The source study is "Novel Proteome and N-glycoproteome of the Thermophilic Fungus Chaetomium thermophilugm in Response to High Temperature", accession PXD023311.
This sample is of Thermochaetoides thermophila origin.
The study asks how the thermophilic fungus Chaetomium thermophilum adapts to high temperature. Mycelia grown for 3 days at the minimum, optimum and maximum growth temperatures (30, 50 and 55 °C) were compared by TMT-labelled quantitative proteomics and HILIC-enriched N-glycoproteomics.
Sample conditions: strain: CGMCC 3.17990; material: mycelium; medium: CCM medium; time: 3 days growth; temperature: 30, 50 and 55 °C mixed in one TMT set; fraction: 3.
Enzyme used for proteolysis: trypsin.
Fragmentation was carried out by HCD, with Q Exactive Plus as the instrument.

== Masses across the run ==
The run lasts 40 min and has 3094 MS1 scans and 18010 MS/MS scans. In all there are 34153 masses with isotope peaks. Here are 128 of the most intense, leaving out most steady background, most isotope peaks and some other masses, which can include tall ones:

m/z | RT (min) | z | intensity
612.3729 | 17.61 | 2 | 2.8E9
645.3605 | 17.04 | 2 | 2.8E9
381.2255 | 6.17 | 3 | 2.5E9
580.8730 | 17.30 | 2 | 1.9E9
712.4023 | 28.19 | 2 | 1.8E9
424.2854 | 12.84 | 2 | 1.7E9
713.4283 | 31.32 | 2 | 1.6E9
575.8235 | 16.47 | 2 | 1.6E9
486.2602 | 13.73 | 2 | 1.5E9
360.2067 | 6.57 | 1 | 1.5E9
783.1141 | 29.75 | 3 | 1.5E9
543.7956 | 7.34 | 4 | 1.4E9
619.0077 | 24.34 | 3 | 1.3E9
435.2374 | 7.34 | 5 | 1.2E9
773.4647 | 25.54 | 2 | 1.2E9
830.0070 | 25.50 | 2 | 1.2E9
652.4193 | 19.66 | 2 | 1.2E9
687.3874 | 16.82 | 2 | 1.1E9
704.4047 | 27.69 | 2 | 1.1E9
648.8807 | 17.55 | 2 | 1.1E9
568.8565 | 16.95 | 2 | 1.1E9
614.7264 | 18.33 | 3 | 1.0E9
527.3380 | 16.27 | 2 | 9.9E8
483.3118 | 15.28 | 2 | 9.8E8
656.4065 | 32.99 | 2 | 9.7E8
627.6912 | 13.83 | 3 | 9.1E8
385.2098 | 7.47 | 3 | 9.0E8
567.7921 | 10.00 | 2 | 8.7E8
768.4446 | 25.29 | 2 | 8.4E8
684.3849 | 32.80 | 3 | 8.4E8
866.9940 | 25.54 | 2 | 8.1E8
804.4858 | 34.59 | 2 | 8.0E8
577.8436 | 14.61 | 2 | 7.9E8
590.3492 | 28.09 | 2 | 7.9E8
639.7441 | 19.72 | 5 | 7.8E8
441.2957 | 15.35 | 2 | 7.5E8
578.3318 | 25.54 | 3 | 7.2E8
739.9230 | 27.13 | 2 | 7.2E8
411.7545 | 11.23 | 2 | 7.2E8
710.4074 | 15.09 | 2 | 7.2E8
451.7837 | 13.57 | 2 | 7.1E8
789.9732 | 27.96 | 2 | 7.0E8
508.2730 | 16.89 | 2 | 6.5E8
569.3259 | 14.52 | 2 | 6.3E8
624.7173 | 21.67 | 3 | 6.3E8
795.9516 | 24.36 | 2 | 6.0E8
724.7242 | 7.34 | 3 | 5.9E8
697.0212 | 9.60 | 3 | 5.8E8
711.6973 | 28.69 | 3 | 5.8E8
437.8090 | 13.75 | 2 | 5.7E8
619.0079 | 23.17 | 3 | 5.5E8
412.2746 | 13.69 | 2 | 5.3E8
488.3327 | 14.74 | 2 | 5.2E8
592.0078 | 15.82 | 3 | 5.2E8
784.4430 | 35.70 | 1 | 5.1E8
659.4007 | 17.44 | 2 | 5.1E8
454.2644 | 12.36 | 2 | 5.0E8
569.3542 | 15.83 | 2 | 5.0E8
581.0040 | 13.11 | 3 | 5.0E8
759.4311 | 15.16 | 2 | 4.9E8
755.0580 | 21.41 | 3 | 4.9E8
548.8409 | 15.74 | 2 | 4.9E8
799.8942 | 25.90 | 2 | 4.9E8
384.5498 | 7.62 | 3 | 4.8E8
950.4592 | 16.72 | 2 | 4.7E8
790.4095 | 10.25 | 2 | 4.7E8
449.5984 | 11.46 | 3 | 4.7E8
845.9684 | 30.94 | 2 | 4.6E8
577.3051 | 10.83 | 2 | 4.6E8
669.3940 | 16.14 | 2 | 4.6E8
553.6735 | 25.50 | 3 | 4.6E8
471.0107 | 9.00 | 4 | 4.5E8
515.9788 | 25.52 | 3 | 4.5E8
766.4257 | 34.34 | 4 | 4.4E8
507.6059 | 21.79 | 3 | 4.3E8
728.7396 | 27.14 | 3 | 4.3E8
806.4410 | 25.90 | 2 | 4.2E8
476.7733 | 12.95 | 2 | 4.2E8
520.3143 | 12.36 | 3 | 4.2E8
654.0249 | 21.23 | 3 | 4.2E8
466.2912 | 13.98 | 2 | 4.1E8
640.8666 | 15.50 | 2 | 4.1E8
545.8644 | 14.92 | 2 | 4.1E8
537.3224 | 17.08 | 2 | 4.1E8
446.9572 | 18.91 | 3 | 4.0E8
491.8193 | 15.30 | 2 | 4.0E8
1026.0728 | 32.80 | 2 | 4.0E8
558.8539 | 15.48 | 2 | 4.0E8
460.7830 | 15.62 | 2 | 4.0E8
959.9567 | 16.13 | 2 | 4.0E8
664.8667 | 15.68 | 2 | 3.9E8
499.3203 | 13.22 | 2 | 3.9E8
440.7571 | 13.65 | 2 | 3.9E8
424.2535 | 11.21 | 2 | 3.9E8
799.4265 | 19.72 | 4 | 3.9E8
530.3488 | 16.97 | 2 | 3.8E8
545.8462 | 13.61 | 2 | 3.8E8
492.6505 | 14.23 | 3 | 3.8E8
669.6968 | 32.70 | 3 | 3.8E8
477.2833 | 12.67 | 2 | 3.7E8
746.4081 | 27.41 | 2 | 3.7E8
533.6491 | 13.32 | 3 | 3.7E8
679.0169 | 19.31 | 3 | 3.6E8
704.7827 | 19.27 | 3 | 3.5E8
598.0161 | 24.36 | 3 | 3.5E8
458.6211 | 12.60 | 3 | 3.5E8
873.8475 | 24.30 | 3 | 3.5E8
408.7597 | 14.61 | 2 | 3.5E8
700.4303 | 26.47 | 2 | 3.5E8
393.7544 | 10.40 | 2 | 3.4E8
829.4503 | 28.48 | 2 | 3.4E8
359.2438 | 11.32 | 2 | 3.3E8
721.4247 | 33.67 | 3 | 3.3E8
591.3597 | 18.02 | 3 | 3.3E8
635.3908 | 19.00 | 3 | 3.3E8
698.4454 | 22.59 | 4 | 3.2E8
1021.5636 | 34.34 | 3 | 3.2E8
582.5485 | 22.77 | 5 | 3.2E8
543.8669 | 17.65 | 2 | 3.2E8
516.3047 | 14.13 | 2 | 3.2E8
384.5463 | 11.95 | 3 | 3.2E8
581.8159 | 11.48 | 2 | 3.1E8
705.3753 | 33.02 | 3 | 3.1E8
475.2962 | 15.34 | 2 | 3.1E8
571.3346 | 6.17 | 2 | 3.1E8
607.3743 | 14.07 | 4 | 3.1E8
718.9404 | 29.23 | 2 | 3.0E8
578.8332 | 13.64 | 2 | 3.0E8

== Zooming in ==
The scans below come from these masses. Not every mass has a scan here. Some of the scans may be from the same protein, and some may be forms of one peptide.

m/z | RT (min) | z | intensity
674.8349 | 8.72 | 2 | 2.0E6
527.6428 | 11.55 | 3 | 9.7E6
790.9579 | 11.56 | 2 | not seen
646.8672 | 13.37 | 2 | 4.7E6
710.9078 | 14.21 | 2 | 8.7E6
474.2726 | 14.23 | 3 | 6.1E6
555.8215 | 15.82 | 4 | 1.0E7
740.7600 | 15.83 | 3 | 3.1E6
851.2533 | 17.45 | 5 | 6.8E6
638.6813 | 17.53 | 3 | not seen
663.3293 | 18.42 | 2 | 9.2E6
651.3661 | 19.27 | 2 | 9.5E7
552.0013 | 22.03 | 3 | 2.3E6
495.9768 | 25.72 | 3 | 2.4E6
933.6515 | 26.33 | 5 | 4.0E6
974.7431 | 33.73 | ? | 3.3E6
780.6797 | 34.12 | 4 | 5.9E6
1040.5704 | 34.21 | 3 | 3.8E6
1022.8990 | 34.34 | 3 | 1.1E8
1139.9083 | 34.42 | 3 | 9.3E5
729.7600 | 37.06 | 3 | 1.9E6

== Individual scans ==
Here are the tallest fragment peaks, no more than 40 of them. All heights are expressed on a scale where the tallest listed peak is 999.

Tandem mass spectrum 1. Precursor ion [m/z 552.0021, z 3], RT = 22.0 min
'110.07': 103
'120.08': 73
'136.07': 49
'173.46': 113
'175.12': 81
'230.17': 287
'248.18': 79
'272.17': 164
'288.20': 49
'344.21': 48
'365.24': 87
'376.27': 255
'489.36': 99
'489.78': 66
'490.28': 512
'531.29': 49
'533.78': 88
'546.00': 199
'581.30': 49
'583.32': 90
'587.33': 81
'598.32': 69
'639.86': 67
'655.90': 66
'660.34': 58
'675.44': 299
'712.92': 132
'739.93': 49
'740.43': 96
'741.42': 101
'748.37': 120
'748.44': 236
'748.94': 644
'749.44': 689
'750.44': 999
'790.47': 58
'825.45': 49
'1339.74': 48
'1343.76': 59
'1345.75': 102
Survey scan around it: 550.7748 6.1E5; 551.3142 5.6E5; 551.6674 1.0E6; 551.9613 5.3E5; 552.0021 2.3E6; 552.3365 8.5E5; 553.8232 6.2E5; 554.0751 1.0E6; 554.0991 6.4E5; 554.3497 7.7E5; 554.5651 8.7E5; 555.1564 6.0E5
Fragment matches: 490.28: b_4++, 675.44: y_3, 230.17: intact tag, 376.27: y_1, 546.00: parent-H2O+++, 489.36: y_2, 583.32: b_5++, 639.86: b_6++, 655.90: y_6++, 790.47: y_4, 136.07: imm Y, 344.21: b_1
Candidate: [TMT6plex]-NYK[TMT6plex]DWIK[TMT6plex] - 99%
From: tRNA-dihydrouridine(47) synthase [NAD(P)(+)] (CTHT_0058200, G0SCR9, Chaetomium thermophilum)

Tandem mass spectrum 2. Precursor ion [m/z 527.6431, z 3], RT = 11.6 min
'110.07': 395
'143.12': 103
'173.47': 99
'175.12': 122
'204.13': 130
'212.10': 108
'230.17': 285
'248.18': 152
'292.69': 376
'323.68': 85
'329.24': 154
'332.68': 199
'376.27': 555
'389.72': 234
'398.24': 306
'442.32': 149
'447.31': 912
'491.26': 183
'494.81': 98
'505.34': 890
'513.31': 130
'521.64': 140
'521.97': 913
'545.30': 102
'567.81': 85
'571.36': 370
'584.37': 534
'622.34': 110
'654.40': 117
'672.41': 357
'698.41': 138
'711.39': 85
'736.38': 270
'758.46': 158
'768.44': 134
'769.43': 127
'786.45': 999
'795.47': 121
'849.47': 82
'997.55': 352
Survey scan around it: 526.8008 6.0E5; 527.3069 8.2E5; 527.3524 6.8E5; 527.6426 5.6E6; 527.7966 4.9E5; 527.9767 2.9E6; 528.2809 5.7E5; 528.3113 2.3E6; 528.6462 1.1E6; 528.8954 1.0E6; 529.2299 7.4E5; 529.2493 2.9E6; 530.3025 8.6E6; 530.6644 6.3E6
Fragment matches: 786.45: b_5, 521.97: parent-NH3+++, 447.31: y_2, 376.27: y_1, 584.37: y_3, 110.07: imm H, 292.69: y_3++, 571.36: b_3, 672.41: b_4, 997.55: b_7, 398.24: y_5++, 230.17: intact tag, 389.72: y_5-NH3++, 758.46: a_5, 329.24: b_1, 442.32: b_2, 521.64: parent-H2O+++, 698.41: y_4, 768.44: b_5-H2O, 769.43: b_5-NH3, 795.47: y_5, 654.40: b_4-H2O, 212.10: internal NP, 567.81: b_8++
Candidate: [TMT6plex]-VLETNPNHAK[TMT6plex] - 99%
From: Uncharacterized protein (CTHT_0004500, G0RXW2, Chaetomium thermophilum)

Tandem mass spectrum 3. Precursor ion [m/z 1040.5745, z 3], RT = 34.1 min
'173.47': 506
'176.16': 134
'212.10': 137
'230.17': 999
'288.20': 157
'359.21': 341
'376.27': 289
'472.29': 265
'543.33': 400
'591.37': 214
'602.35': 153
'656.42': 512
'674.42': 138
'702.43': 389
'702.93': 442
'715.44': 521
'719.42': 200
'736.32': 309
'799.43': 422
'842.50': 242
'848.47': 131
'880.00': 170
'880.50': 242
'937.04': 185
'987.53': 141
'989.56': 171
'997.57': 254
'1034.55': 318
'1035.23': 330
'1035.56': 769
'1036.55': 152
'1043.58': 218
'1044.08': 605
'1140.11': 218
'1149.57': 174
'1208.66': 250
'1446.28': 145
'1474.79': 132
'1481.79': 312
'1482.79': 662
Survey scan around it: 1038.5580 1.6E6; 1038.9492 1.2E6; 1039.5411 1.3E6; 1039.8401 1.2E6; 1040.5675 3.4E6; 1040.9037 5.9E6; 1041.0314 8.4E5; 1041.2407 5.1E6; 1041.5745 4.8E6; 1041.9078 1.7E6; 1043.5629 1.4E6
Fragment matches: 230.17: intact tag, 656.42: b_4, 543.33: b_3, 359.21: b_1, 1034.55: y_6, 376.27: y_1, 472.29: b_2, 880.50: b_10++ isotope, 842.50: b_5, 1043.58: b_13++, 591.37: y_3, 719.42: y_4, 1149.57: y_7, 989.56: b_6, 880.00: b_10++, 848.47: y_5
Candidate: [TMT6plex]-EIALWFK[TMT6plex]PEE[Carbamidomethyl]LVDWEQSQK[TMT6plex] - 35%; [TMT6plex]-EIALWFK[TMT6plex]PE[Carbamidomethyl]ELVDWEQSQK[TMT6plex] - 35%; other - 30%
The peaks do not settle the modification site.
From: Nucleoside diphosphate kinase (CTHT_0064950, G0SG41, Chaetomium thermophilum), if the peptide is right

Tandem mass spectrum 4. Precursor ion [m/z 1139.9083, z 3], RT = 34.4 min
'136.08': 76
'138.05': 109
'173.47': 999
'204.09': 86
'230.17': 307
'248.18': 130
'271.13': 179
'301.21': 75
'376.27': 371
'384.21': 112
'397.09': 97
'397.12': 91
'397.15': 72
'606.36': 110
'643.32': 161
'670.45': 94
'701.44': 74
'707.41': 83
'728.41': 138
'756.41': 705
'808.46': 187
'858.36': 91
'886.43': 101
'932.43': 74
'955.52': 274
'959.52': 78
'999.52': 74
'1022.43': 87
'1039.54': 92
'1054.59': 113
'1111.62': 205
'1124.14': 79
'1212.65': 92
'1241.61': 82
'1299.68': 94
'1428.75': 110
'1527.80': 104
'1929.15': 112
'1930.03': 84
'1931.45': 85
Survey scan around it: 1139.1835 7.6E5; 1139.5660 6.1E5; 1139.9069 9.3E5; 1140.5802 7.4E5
Fragment matches: -
Candidate: unknown

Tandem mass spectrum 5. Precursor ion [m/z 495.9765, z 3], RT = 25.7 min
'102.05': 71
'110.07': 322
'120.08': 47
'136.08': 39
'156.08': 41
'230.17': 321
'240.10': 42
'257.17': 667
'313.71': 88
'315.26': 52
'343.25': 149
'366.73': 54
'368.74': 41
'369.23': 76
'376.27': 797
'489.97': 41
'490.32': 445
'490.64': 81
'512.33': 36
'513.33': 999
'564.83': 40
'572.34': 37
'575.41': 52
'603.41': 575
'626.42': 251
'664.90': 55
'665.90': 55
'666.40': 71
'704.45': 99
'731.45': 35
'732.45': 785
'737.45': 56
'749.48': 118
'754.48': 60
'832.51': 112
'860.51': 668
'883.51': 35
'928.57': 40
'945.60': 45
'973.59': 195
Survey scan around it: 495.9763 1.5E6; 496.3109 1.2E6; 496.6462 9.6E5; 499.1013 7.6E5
Fragment matches: 513.33: y_2, 376.27: y_1, 732.45: b_4, 860.51: b_5, 257.17: y_2++, 603.41: b_3, 490.32: b_2, 110.07: imm H, 230.17: intact tag, 626.42: y_3, 973.59: b_6, 343.25: b_1, 832.51: a_5, 704.45: a_4, 313.71: y_3++, 369.23: y_4-NH3++, 102.05: imm E, 754.48: y_4, 737.45: y_4-NH3, 315.26: a_1, 575.41: a_3, 120.08: imm F, 945.60: a_6, 489.97: parent-H2O+++, 572.34: y_7++, 883.51: y_5
Candidate: [TMT6plex]-LFLEQLHK[TMT6plex] - 99%
From: 1-phosphatidylinositol-4-phosphate 5-kinase (CTHT_0016710, G0S2C1, Chaetomium thermophilum)

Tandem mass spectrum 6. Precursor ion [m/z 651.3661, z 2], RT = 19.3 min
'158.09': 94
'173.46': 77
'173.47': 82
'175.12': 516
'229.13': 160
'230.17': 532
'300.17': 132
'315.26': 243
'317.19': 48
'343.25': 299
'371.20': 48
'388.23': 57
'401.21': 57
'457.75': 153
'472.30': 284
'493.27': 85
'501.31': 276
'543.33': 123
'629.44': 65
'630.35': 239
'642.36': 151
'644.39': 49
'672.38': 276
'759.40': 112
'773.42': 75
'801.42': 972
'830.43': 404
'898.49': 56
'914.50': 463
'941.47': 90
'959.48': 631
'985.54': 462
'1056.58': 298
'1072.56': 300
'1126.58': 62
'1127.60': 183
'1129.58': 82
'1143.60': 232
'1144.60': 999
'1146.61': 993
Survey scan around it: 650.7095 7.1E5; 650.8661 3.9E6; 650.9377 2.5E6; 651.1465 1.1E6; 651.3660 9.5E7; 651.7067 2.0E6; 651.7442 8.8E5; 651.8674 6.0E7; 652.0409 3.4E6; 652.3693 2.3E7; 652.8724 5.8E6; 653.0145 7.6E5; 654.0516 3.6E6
Fragment matches: 801.42: b_5, 959.48: y_9, 230.17: intact tag, 175.12: y_1, 914.50: b_6, 985.54: b_7, 830.43: y_8, 343.25: b_1, 1056.58: b_8, 472.30: b_2, 501.31: y_5, 672.38: b_4, 315.26: a_1, 630.35: y_6, 229.13: y_2-NH3, 642.36: parent-H2O++, 300.17: y_3-NH3, 543.33: b_3, 759.40: y_7, 158.09: y_1-NH3, 941.47: y_9-H2O, 773.42: a_5, 388.23: y_4, 371.20: y_4-NH3, 317.19: y_3
Candidate: [TMT6plex]-IEAEELAAAR - 99%
From: Cytochrome oxidase c assembly-domain-containing protein (CTHT_0044980, G0S990, Chaetomium thermophilum)

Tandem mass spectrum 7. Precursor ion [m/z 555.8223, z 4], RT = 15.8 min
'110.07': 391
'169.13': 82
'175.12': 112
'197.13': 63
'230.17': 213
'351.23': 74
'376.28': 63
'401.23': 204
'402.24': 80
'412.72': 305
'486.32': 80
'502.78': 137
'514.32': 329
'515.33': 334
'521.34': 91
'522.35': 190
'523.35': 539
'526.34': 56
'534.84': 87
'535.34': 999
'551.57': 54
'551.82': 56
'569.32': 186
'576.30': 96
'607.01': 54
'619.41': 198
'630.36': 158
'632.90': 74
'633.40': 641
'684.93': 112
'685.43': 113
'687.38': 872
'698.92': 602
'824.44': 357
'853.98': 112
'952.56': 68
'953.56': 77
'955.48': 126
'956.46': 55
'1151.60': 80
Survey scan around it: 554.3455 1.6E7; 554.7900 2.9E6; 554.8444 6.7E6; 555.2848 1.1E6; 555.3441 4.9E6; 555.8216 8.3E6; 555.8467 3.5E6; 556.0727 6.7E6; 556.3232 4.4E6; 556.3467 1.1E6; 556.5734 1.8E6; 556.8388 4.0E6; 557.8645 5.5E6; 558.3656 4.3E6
Fragment matches: 535.34: b_6++, 687.38: y_6, 633.40: b_8++, 698.92: b_9++, 110.07: imm H, 824.44: y_7, 515.33: y_4, 514.32: b_3, 412.72: y_7++, 230.17: intact tag, 401.23: b_2, 569.32: b_12+++, 630.36: y_5, 955.48: y_8, 685.43: internal K[TMT6plex]PVM, 175.12: y_1, 853.98: y_13++, 576.30: y_10++, 169.13: internal PV-CO, 402.24: y_3, 486.32: a_3, 1151.60: y_10, 197.13: internal PV, 526.34: b_6-H2O++, 551.82: parent-NH3++++ isotope, 607.01: b_13+++, 551.57: parent-NH3++++
Candidate: [TMT6plex]-GNLPTK[TMT6plex]PVMHGDLVQR - 99%
From: Protein kinase domain-containing protein (CTHT_0036940, G0S7N3, Chaetomium thermophilum)

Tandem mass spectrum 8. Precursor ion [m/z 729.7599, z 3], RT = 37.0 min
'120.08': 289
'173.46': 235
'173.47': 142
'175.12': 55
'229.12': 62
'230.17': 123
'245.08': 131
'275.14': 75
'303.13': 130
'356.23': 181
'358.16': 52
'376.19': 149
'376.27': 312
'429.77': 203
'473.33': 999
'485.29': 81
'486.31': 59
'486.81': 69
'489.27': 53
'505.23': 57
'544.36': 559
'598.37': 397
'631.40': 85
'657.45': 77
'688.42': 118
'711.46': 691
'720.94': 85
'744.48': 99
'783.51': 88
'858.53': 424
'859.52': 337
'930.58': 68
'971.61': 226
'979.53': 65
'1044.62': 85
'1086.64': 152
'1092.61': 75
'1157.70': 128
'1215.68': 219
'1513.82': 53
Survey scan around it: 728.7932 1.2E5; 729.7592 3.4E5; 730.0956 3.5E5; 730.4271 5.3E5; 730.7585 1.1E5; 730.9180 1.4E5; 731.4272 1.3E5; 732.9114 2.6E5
Fragment matches: 473.33: y_2, 711.46: b_5, 544.36: y_3, 858.53: b_6, 598.37: b_4, 376.27: y_1, 120.08: imm F, 971.61: b_7, 1215.68: b_9, 1086.64: b_8, 376.19: internal FID, 245.08: internal DE, 230.17: intact tag, 744.48: y_5, 485.29: b_3, 657.45: y_4, 229.12: internal ID, 505.23: internal FIDE, 489.27: internal IFID, 358.16: internal IDE
Candidate: [TMT6plex]-SPAIIFIDEIDSIAPK[TMT6plex] - 99%
From: Putative cell division control protein (CTHT_0027280, G0S6Y2, Chaetomium thermophilum)

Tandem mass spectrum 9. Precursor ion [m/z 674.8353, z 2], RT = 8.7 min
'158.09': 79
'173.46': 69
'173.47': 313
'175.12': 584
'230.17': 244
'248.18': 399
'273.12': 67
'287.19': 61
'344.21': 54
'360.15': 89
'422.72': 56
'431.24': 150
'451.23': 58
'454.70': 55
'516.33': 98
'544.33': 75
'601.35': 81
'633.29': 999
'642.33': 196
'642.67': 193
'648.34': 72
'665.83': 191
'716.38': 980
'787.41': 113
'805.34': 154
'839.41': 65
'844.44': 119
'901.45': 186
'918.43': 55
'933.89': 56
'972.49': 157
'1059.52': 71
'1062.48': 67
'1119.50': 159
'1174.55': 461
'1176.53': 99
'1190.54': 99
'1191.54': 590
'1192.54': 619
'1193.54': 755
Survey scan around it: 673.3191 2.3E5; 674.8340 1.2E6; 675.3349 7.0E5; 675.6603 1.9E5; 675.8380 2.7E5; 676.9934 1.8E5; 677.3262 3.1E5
Fragment matches: 633.29: y_7, 716.38: b_6, 175.12: y_1, 1174.55: b_12, 230.17: intact tag, 665.83: parent-H2O++, 901.45: b_9, 972.49: b_10, 805.34: y_9, 431.24: b_3, 844.44: b_8, 787.41: b_7, 516.33: a_4, 360.15: y_3-NH3, 601.35: b_5, 158.09: y_1-NH3, 544.33: b_4, 1059.52: b_11, 1062.48: y_12, 273.12: y_2-NH3, 287.19: b_1, 918.43: y_10, 344.21: b_2
Candidate: [TMT6plex]-GGSIGDAGGASDR - 99%
From: Putative cell division control protein (CTHT_0027280, G0S6Y2, Chaetomium thermophilum)

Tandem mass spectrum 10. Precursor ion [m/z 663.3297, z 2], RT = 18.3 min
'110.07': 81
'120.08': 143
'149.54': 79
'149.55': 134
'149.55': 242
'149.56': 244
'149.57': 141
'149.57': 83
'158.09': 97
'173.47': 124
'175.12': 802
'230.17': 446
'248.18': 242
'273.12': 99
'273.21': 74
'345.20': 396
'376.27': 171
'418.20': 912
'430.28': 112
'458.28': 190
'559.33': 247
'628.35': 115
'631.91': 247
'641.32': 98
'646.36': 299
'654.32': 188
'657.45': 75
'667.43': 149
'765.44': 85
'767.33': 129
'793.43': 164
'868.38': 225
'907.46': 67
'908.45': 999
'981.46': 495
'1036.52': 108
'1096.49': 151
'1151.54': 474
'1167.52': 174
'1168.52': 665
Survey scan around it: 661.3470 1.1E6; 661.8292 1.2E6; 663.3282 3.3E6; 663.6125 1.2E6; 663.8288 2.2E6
Fragment matches: 908.45: b_6, 418.20: y_3, 175.12: y_1, 981.46: y_8, 1151.54: b_8, 230.17: intact tag, 345.20: b_1, 646.36: b_4, 559.33: b_3, 868.38: y_7, 458.28: b_2, 654.32: parent-H2O++, 793.43: b_5, 120.08: imm F, 767.33: y_6, 628.35: b_4-H2O, 430.28: a_2, 1036.52: b_7, 273.12: y_2-NH3, 158.09: y_1-NH3
Candidate: [TMT6plex]-DLTSFDQDR - 99%
From: Protein kinase domain-containing protein (CTHT_0036940, G0S7N3, Chaetomium thermophilum)

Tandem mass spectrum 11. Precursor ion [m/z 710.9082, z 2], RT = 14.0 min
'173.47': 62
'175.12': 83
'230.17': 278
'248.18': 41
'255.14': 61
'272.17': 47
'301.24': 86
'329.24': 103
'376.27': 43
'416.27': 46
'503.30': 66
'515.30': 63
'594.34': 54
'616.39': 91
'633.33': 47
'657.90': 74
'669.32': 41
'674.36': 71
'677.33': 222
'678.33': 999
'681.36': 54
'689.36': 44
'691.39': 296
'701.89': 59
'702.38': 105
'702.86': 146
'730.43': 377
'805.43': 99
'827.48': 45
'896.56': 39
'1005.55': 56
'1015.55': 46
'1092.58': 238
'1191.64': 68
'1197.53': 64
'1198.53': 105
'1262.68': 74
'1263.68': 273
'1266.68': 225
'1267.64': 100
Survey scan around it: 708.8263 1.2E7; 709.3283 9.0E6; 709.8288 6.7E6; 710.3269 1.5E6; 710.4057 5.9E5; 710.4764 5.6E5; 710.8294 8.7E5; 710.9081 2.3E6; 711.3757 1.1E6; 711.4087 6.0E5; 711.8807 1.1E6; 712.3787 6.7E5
Fragment matches: 730.43: b_5, 691.39: y_6, 230.17: intact tag, 1092.58: y_10, 329.24: b_1, 805.43: y_7, 616.39: b_4, 301.24: a_1, 175.12: y_1, 674.36: y_6-NH3, 503.30: b_3, 255.14: y_2-NH3, 1005.55: y_9, 594.34: y_5, 272.17: y_2, 416.27: b_2, 827.48: b_6
Candidate: [TMT6plex]-VSSLNPPPQPR - 99%
From: Uncharacterized protein (CTHT_0004500, G0RXW2, Chaetomium thermophilum)

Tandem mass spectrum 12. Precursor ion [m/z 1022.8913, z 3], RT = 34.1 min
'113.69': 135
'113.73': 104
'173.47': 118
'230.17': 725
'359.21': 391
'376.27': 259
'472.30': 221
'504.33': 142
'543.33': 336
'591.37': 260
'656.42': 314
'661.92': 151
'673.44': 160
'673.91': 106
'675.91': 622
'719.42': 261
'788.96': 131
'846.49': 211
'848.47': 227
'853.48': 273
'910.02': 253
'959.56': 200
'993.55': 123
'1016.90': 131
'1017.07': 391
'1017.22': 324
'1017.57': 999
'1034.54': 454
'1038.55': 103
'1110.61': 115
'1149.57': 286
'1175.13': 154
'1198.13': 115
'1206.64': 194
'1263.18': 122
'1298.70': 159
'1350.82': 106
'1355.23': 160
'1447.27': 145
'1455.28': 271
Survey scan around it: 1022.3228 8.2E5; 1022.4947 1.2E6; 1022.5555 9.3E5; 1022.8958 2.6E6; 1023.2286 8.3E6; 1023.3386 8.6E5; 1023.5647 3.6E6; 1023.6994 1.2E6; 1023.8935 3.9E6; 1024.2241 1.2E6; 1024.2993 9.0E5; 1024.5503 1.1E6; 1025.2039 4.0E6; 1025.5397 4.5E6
Fragment matches: 230.17: intact tag, 675.91: b_7++, 1034.54: y_6, 1017.07: b_13++, 359.21: b_1, 543.33: b_3, 1017.22: parent-NH3+++, 656.42: b_4, 1149.57: y_7, 853.48: b_10++, 719.42: y_4, 591.37: y_3, 376.27: y_1, 910.02: b_11++, 848.47: y_5, 472.30: b_2, 846.49: b_5, 959.56: b_12++, 504.33: y_2, 1016.90: parent-H2O+++, 788.96: b_9++, 993.55: b_6, 1350.82: b_7
Candidate: [TMT6plex]-EIALW[Trp->Kynurenin]FK[TMT6plex]PEELVDWEQSQK[TMT6plex] - 90%
From: Nucleoside diphosphate kinase (CTHT_0064950, G0SG41, Chaetomium thermophilum)

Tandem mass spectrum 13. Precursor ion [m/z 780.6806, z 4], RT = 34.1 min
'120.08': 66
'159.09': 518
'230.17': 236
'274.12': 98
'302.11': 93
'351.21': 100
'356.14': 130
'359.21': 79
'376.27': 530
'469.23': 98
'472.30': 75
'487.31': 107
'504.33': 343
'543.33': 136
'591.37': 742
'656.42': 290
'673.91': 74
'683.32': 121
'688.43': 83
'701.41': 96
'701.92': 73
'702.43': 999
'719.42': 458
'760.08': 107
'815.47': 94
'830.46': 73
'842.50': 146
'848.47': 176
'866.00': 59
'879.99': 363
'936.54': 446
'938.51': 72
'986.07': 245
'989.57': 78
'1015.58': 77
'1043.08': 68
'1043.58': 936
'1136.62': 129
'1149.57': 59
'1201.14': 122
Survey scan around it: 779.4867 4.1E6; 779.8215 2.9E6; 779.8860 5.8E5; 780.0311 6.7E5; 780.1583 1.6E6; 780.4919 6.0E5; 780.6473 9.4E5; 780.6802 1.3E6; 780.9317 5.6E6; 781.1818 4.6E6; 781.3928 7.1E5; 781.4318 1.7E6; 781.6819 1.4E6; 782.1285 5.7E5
Against scan 12, the neutral mass is about 53.04 Da heavier. Shared peaks include that scan's b_3, b_4, y_1, y_2, y_3, y_4, y_5 and y_7. Shifted by that mass, divided by the ion's charge: that scan's b_9++ to 815.47, b_10++ to 879.99, b_11++ to 936.54, b_12++ to 986.07, b_13++ to 1043.58.
Fragment matches: 1043.58: b_13++, 591.37: y_3, 376.27: y_1, 159.09: imm W, 719.42: y_4, 936.54: b_11++, 879.99: b_10++, 504.33: y_2, 656.42: b_4, 986.07: b_12++, 230.17: intact tag, 848.47: y_5, 842.50: b_5, 543.33: b_3, 1136.62: b_14++, 1201.14: b_15++, 487.31: y_2-NH3, 351.21: y_4-H2O++, 274.12: internal DW-CO, 701.41: y_4-H2O, 815.47: b_9++, 302.11: internal DW, 359.21: b_1, 989.57: b_6, 472.30: b_2, 673.91: b_7++, 830.46: y_5-H2O, 120.08: imm F, 1149.57: y_7
Candidate: [TMT6plex]-EIALWFK[TMT6plex]PE[Carbamidomethyl]ELVDWEQSQK[TMT6plex] - 65%; [TMT6plex]-EIALWFK[TMT6plex]PEE[Carbamidomethyl]LVDWEQSQK[TMT6plex] - 10%; other - 25%
The peaks do not settle the modification site.
From: Nucleoside diphosphate kinase (CTHT_0064950, G0SG41, Chaetomium thermophilum), if the peptide is right

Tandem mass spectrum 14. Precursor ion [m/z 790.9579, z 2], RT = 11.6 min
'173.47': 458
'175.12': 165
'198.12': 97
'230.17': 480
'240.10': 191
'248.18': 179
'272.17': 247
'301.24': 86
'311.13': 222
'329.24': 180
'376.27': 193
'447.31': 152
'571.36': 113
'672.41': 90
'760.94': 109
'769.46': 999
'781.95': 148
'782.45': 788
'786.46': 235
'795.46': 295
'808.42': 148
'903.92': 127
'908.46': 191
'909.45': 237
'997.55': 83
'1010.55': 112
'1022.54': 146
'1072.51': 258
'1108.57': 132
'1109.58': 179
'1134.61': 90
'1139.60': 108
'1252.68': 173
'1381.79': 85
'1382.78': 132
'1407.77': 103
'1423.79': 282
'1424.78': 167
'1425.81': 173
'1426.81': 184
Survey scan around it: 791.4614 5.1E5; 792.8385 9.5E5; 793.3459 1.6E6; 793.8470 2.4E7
The same neutral mass as scan 2, at another charge and at about the same time. The peaks in common include that scan's b_1, b_3, b_4, b_5, b_7, y_1, y_2 and y_5.
Fragment matches: 782.45: parent-NH3++, 230.17: intact tag, 795.46: y_5, 786.46: b_5, 376.27: y_1, 329.24: b_1, 1252.68: y_9, 447.31: y_2, 781.95: parent-H2O++, 571.36: b_3, 1010.55: y_7, 1139.60: y_8, 1134.61: b_8, 672.41: b_4, 301.24: a_1, 997.55: b_7
Candidate: [TMT6plex]-VLETNPNHAK[TMT6plex] - 99%
From: Uncharacterized protein (CTHT_0004500, G0RXW2, Chaetomium thermophilum)

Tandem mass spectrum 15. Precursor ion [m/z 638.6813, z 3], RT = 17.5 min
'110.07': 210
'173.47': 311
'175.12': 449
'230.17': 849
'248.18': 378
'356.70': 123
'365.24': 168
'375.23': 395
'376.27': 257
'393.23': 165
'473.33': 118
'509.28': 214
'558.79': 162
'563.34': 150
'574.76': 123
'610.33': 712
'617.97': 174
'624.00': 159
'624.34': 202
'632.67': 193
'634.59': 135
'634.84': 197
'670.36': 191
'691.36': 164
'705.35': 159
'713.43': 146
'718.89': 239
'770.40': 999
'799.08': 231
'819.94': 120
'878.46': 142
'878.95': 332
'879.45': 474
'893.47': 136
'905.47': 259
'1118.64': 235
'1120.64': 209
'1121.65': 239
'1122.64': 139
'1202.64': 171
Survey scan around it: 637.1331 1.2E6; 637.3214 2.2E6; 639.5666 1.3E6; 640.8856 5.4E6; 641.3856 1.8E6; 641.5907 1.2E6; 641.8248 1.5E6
Fragment matches: 770.40: b_11++, 230.17: intact tag, 175.12: y_1, 375.23: y_3, 905.47: y_8, 632.67: parent-H2O+++, 1202.64: y_11, 365.24: a_1, 393.23: b_1, 705.35: y_6, 893.47: b_5-NH3, 356.70: b_3++, 819.94: b_12++
Candidate: [TMT6plex]-YYRPTVSINTDVTR - 99%
From: DUF8035 domain-containing protein (CTHT_0013990, G0S1L1, Chaetomium thermophilum)

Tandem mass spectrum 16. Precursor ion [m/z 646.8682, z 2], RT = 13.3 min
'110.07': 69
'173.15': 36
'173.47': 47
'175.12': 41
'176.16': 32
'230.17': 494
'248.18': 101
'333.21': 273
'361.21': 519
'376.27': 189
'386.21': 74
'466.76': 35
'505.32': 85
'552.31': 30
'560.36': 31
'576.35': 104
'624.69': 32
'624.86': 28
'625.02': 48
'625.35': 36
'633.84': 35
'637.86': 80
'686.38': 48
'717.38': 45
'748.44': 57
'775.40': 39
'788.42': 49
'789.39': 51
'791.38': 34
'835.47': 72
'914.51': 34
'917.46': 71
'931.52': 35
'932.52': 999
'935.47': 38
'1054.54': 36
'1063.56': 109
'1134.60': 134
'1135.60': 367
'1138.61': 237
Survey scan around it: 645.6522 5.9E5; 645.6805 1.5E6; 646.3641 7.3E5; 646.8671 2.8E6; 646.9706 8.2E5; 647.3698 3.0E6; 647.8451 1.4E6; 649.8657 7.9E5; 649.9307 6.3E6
Fragment matches: 932.52: y_7, 361.21: b_1, 230.17: intact tag, 333.21: a_1, 376.27: y_1, 576.35: y_3, 505.32: y_2, 637.86: parent-H2O++, 835.47: y_6, 917.46: b_7, 748.44: y_5, 788.42: b_6, 717.38: b_5, 466.76: y_7++, 914.51: y_7-H2O
Candidate: [TMT6plex]-MPSTAAEK[TMT6plex] - 99%
From: General negative regulator of transcription subunit 4 (CTHT_0043390, G0S8U0, Chaetomium thermophilum)

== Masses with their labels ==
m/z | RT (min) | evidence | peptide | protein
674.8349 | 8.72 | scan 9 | [TMT6plex]-GGSIGDAGGASDR | Putative cell division control protein (G0S6Y2)
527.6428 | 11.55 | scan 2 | [TMT6plex]-VLETNPNHAK[TMT6plex] | Uncharacterized protein (G0RXW2)
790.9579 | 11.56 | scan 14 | [TMT6plex]-VLETNPNHAK[TMT6plex] | Uncharacterized protein (G0RXW2)
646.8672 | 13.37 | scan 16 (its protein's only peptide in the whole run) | [TMT6plex]-MPSTAAEK[TMT6plex] | General negative regulator of transcription subunit 4 (G0S8U0) (rests on one peptide)
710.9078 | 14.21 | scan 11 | [TMT6plex]-VSSLNPPPQPR | Uncharacterized protein (G0RXW2)
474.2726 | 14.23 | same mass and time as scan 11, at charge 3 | [TMT6plex]-VSSLNPPPQPR | Uncharacterized protein (G0RXW2)
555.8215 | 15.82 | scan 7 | [TMT6plex]-GNLPTK[TMT6plex]PVMHGDLVQR | Protein kinase domain-containing protein (G0S7N3)
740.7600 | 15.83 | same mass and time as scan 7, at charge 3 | [TMT6plex]-GNLPTK[TMT6plex]PVMHGDLVQR | Protein kinase domain-containing protein (G0S7N3)
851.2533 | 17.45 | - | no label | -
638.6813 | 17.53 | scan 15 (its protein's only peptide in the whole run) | [TMT6plex]-YYRPTVSINTDVTR | DUF8035 domain-containing protein (G0S1L1) (rests on one peptide)
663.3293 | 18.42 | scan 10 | [TMT6plex]-DLTSFDQDR | Protein kinase domain-containing protein (G0S7N3)
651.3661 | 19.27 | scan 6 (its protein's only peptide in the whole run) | [TMT6plex]-IEAEELAAAR | Cytochrome oxidase c assembly-domain-containing protein (G0S990) (rests on one peptide)
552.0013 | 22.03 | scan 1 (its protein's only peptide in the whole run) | [TMT6plex]-NYK[TMT6plex]DWIK[TMT6plex] | tRNA-dihydrouridine(47) synthase [NAD(P)(+)] (G0SCR9) (rests on one peptide)
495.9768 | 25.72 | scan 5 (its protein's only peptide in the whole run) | [TMT6plex]-LFLEQLHK[TMT6plex] | 1-phosphatidylinositol-4-phosphate 5-kinase (G0S2C1) (rests on one peptide)
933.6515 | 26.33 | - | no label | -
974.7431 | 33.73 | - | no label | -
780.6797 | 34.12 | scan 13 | [TMT6plex]-EIALWFK[TMT6plex]PE[Carbamidomethyl]ELVDWEQSQK[TMT6plex] (uncertain) | Nucleoside diphosphate kinase (G0SG41), if the peptide is right
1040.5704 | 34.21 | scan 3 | [TMT6plex]-EIALWFK[TMT6plex]PEE[Carbamidomethyl]LVDWEQSQK[TMT6plex] (only a guess) | Nucleoside diphosphate kinase (G0SG41), if the peptide is right
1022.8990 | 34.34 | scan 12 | [TMT6plex]-EIALW[Trp->Kynurenin]FK[TMT6plex]PEELVDWEQSQK[TMT6plex] | Nucleoside diphosphate kinase (G0SG41)
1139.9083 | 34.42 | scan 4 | no label | -
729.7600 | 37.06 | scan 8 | [TMT6plex]-SPAIIFIDEIDSIAPK[TMT6plex] | Putative cell division control protein (G0S6Y2)

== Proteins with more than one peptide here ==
- Scans 2, 11 and 14: 2 peptides of Uncharacterized protein (CTHT_0004500, G0RXW2, Chaetomium thermophilum). These scans cover residues 246-255 and 472-482 of its 896 residues.
- Scans 7 and 10: 2 peptides of Protein kinase domain-containing protein (CTHT_0036940, G0S7N3, Chaetomium thermophilum). These scans cover residues 135-143 and 359-374 of its 676 residues.
- Scans 8 and 9: 2 peptides of Putative cell division control protein (CTHT_0027280, G0S6Y2, Chaetomium thermophilum). These scans cover residues 313-328 and 604-616 of its 819 residues.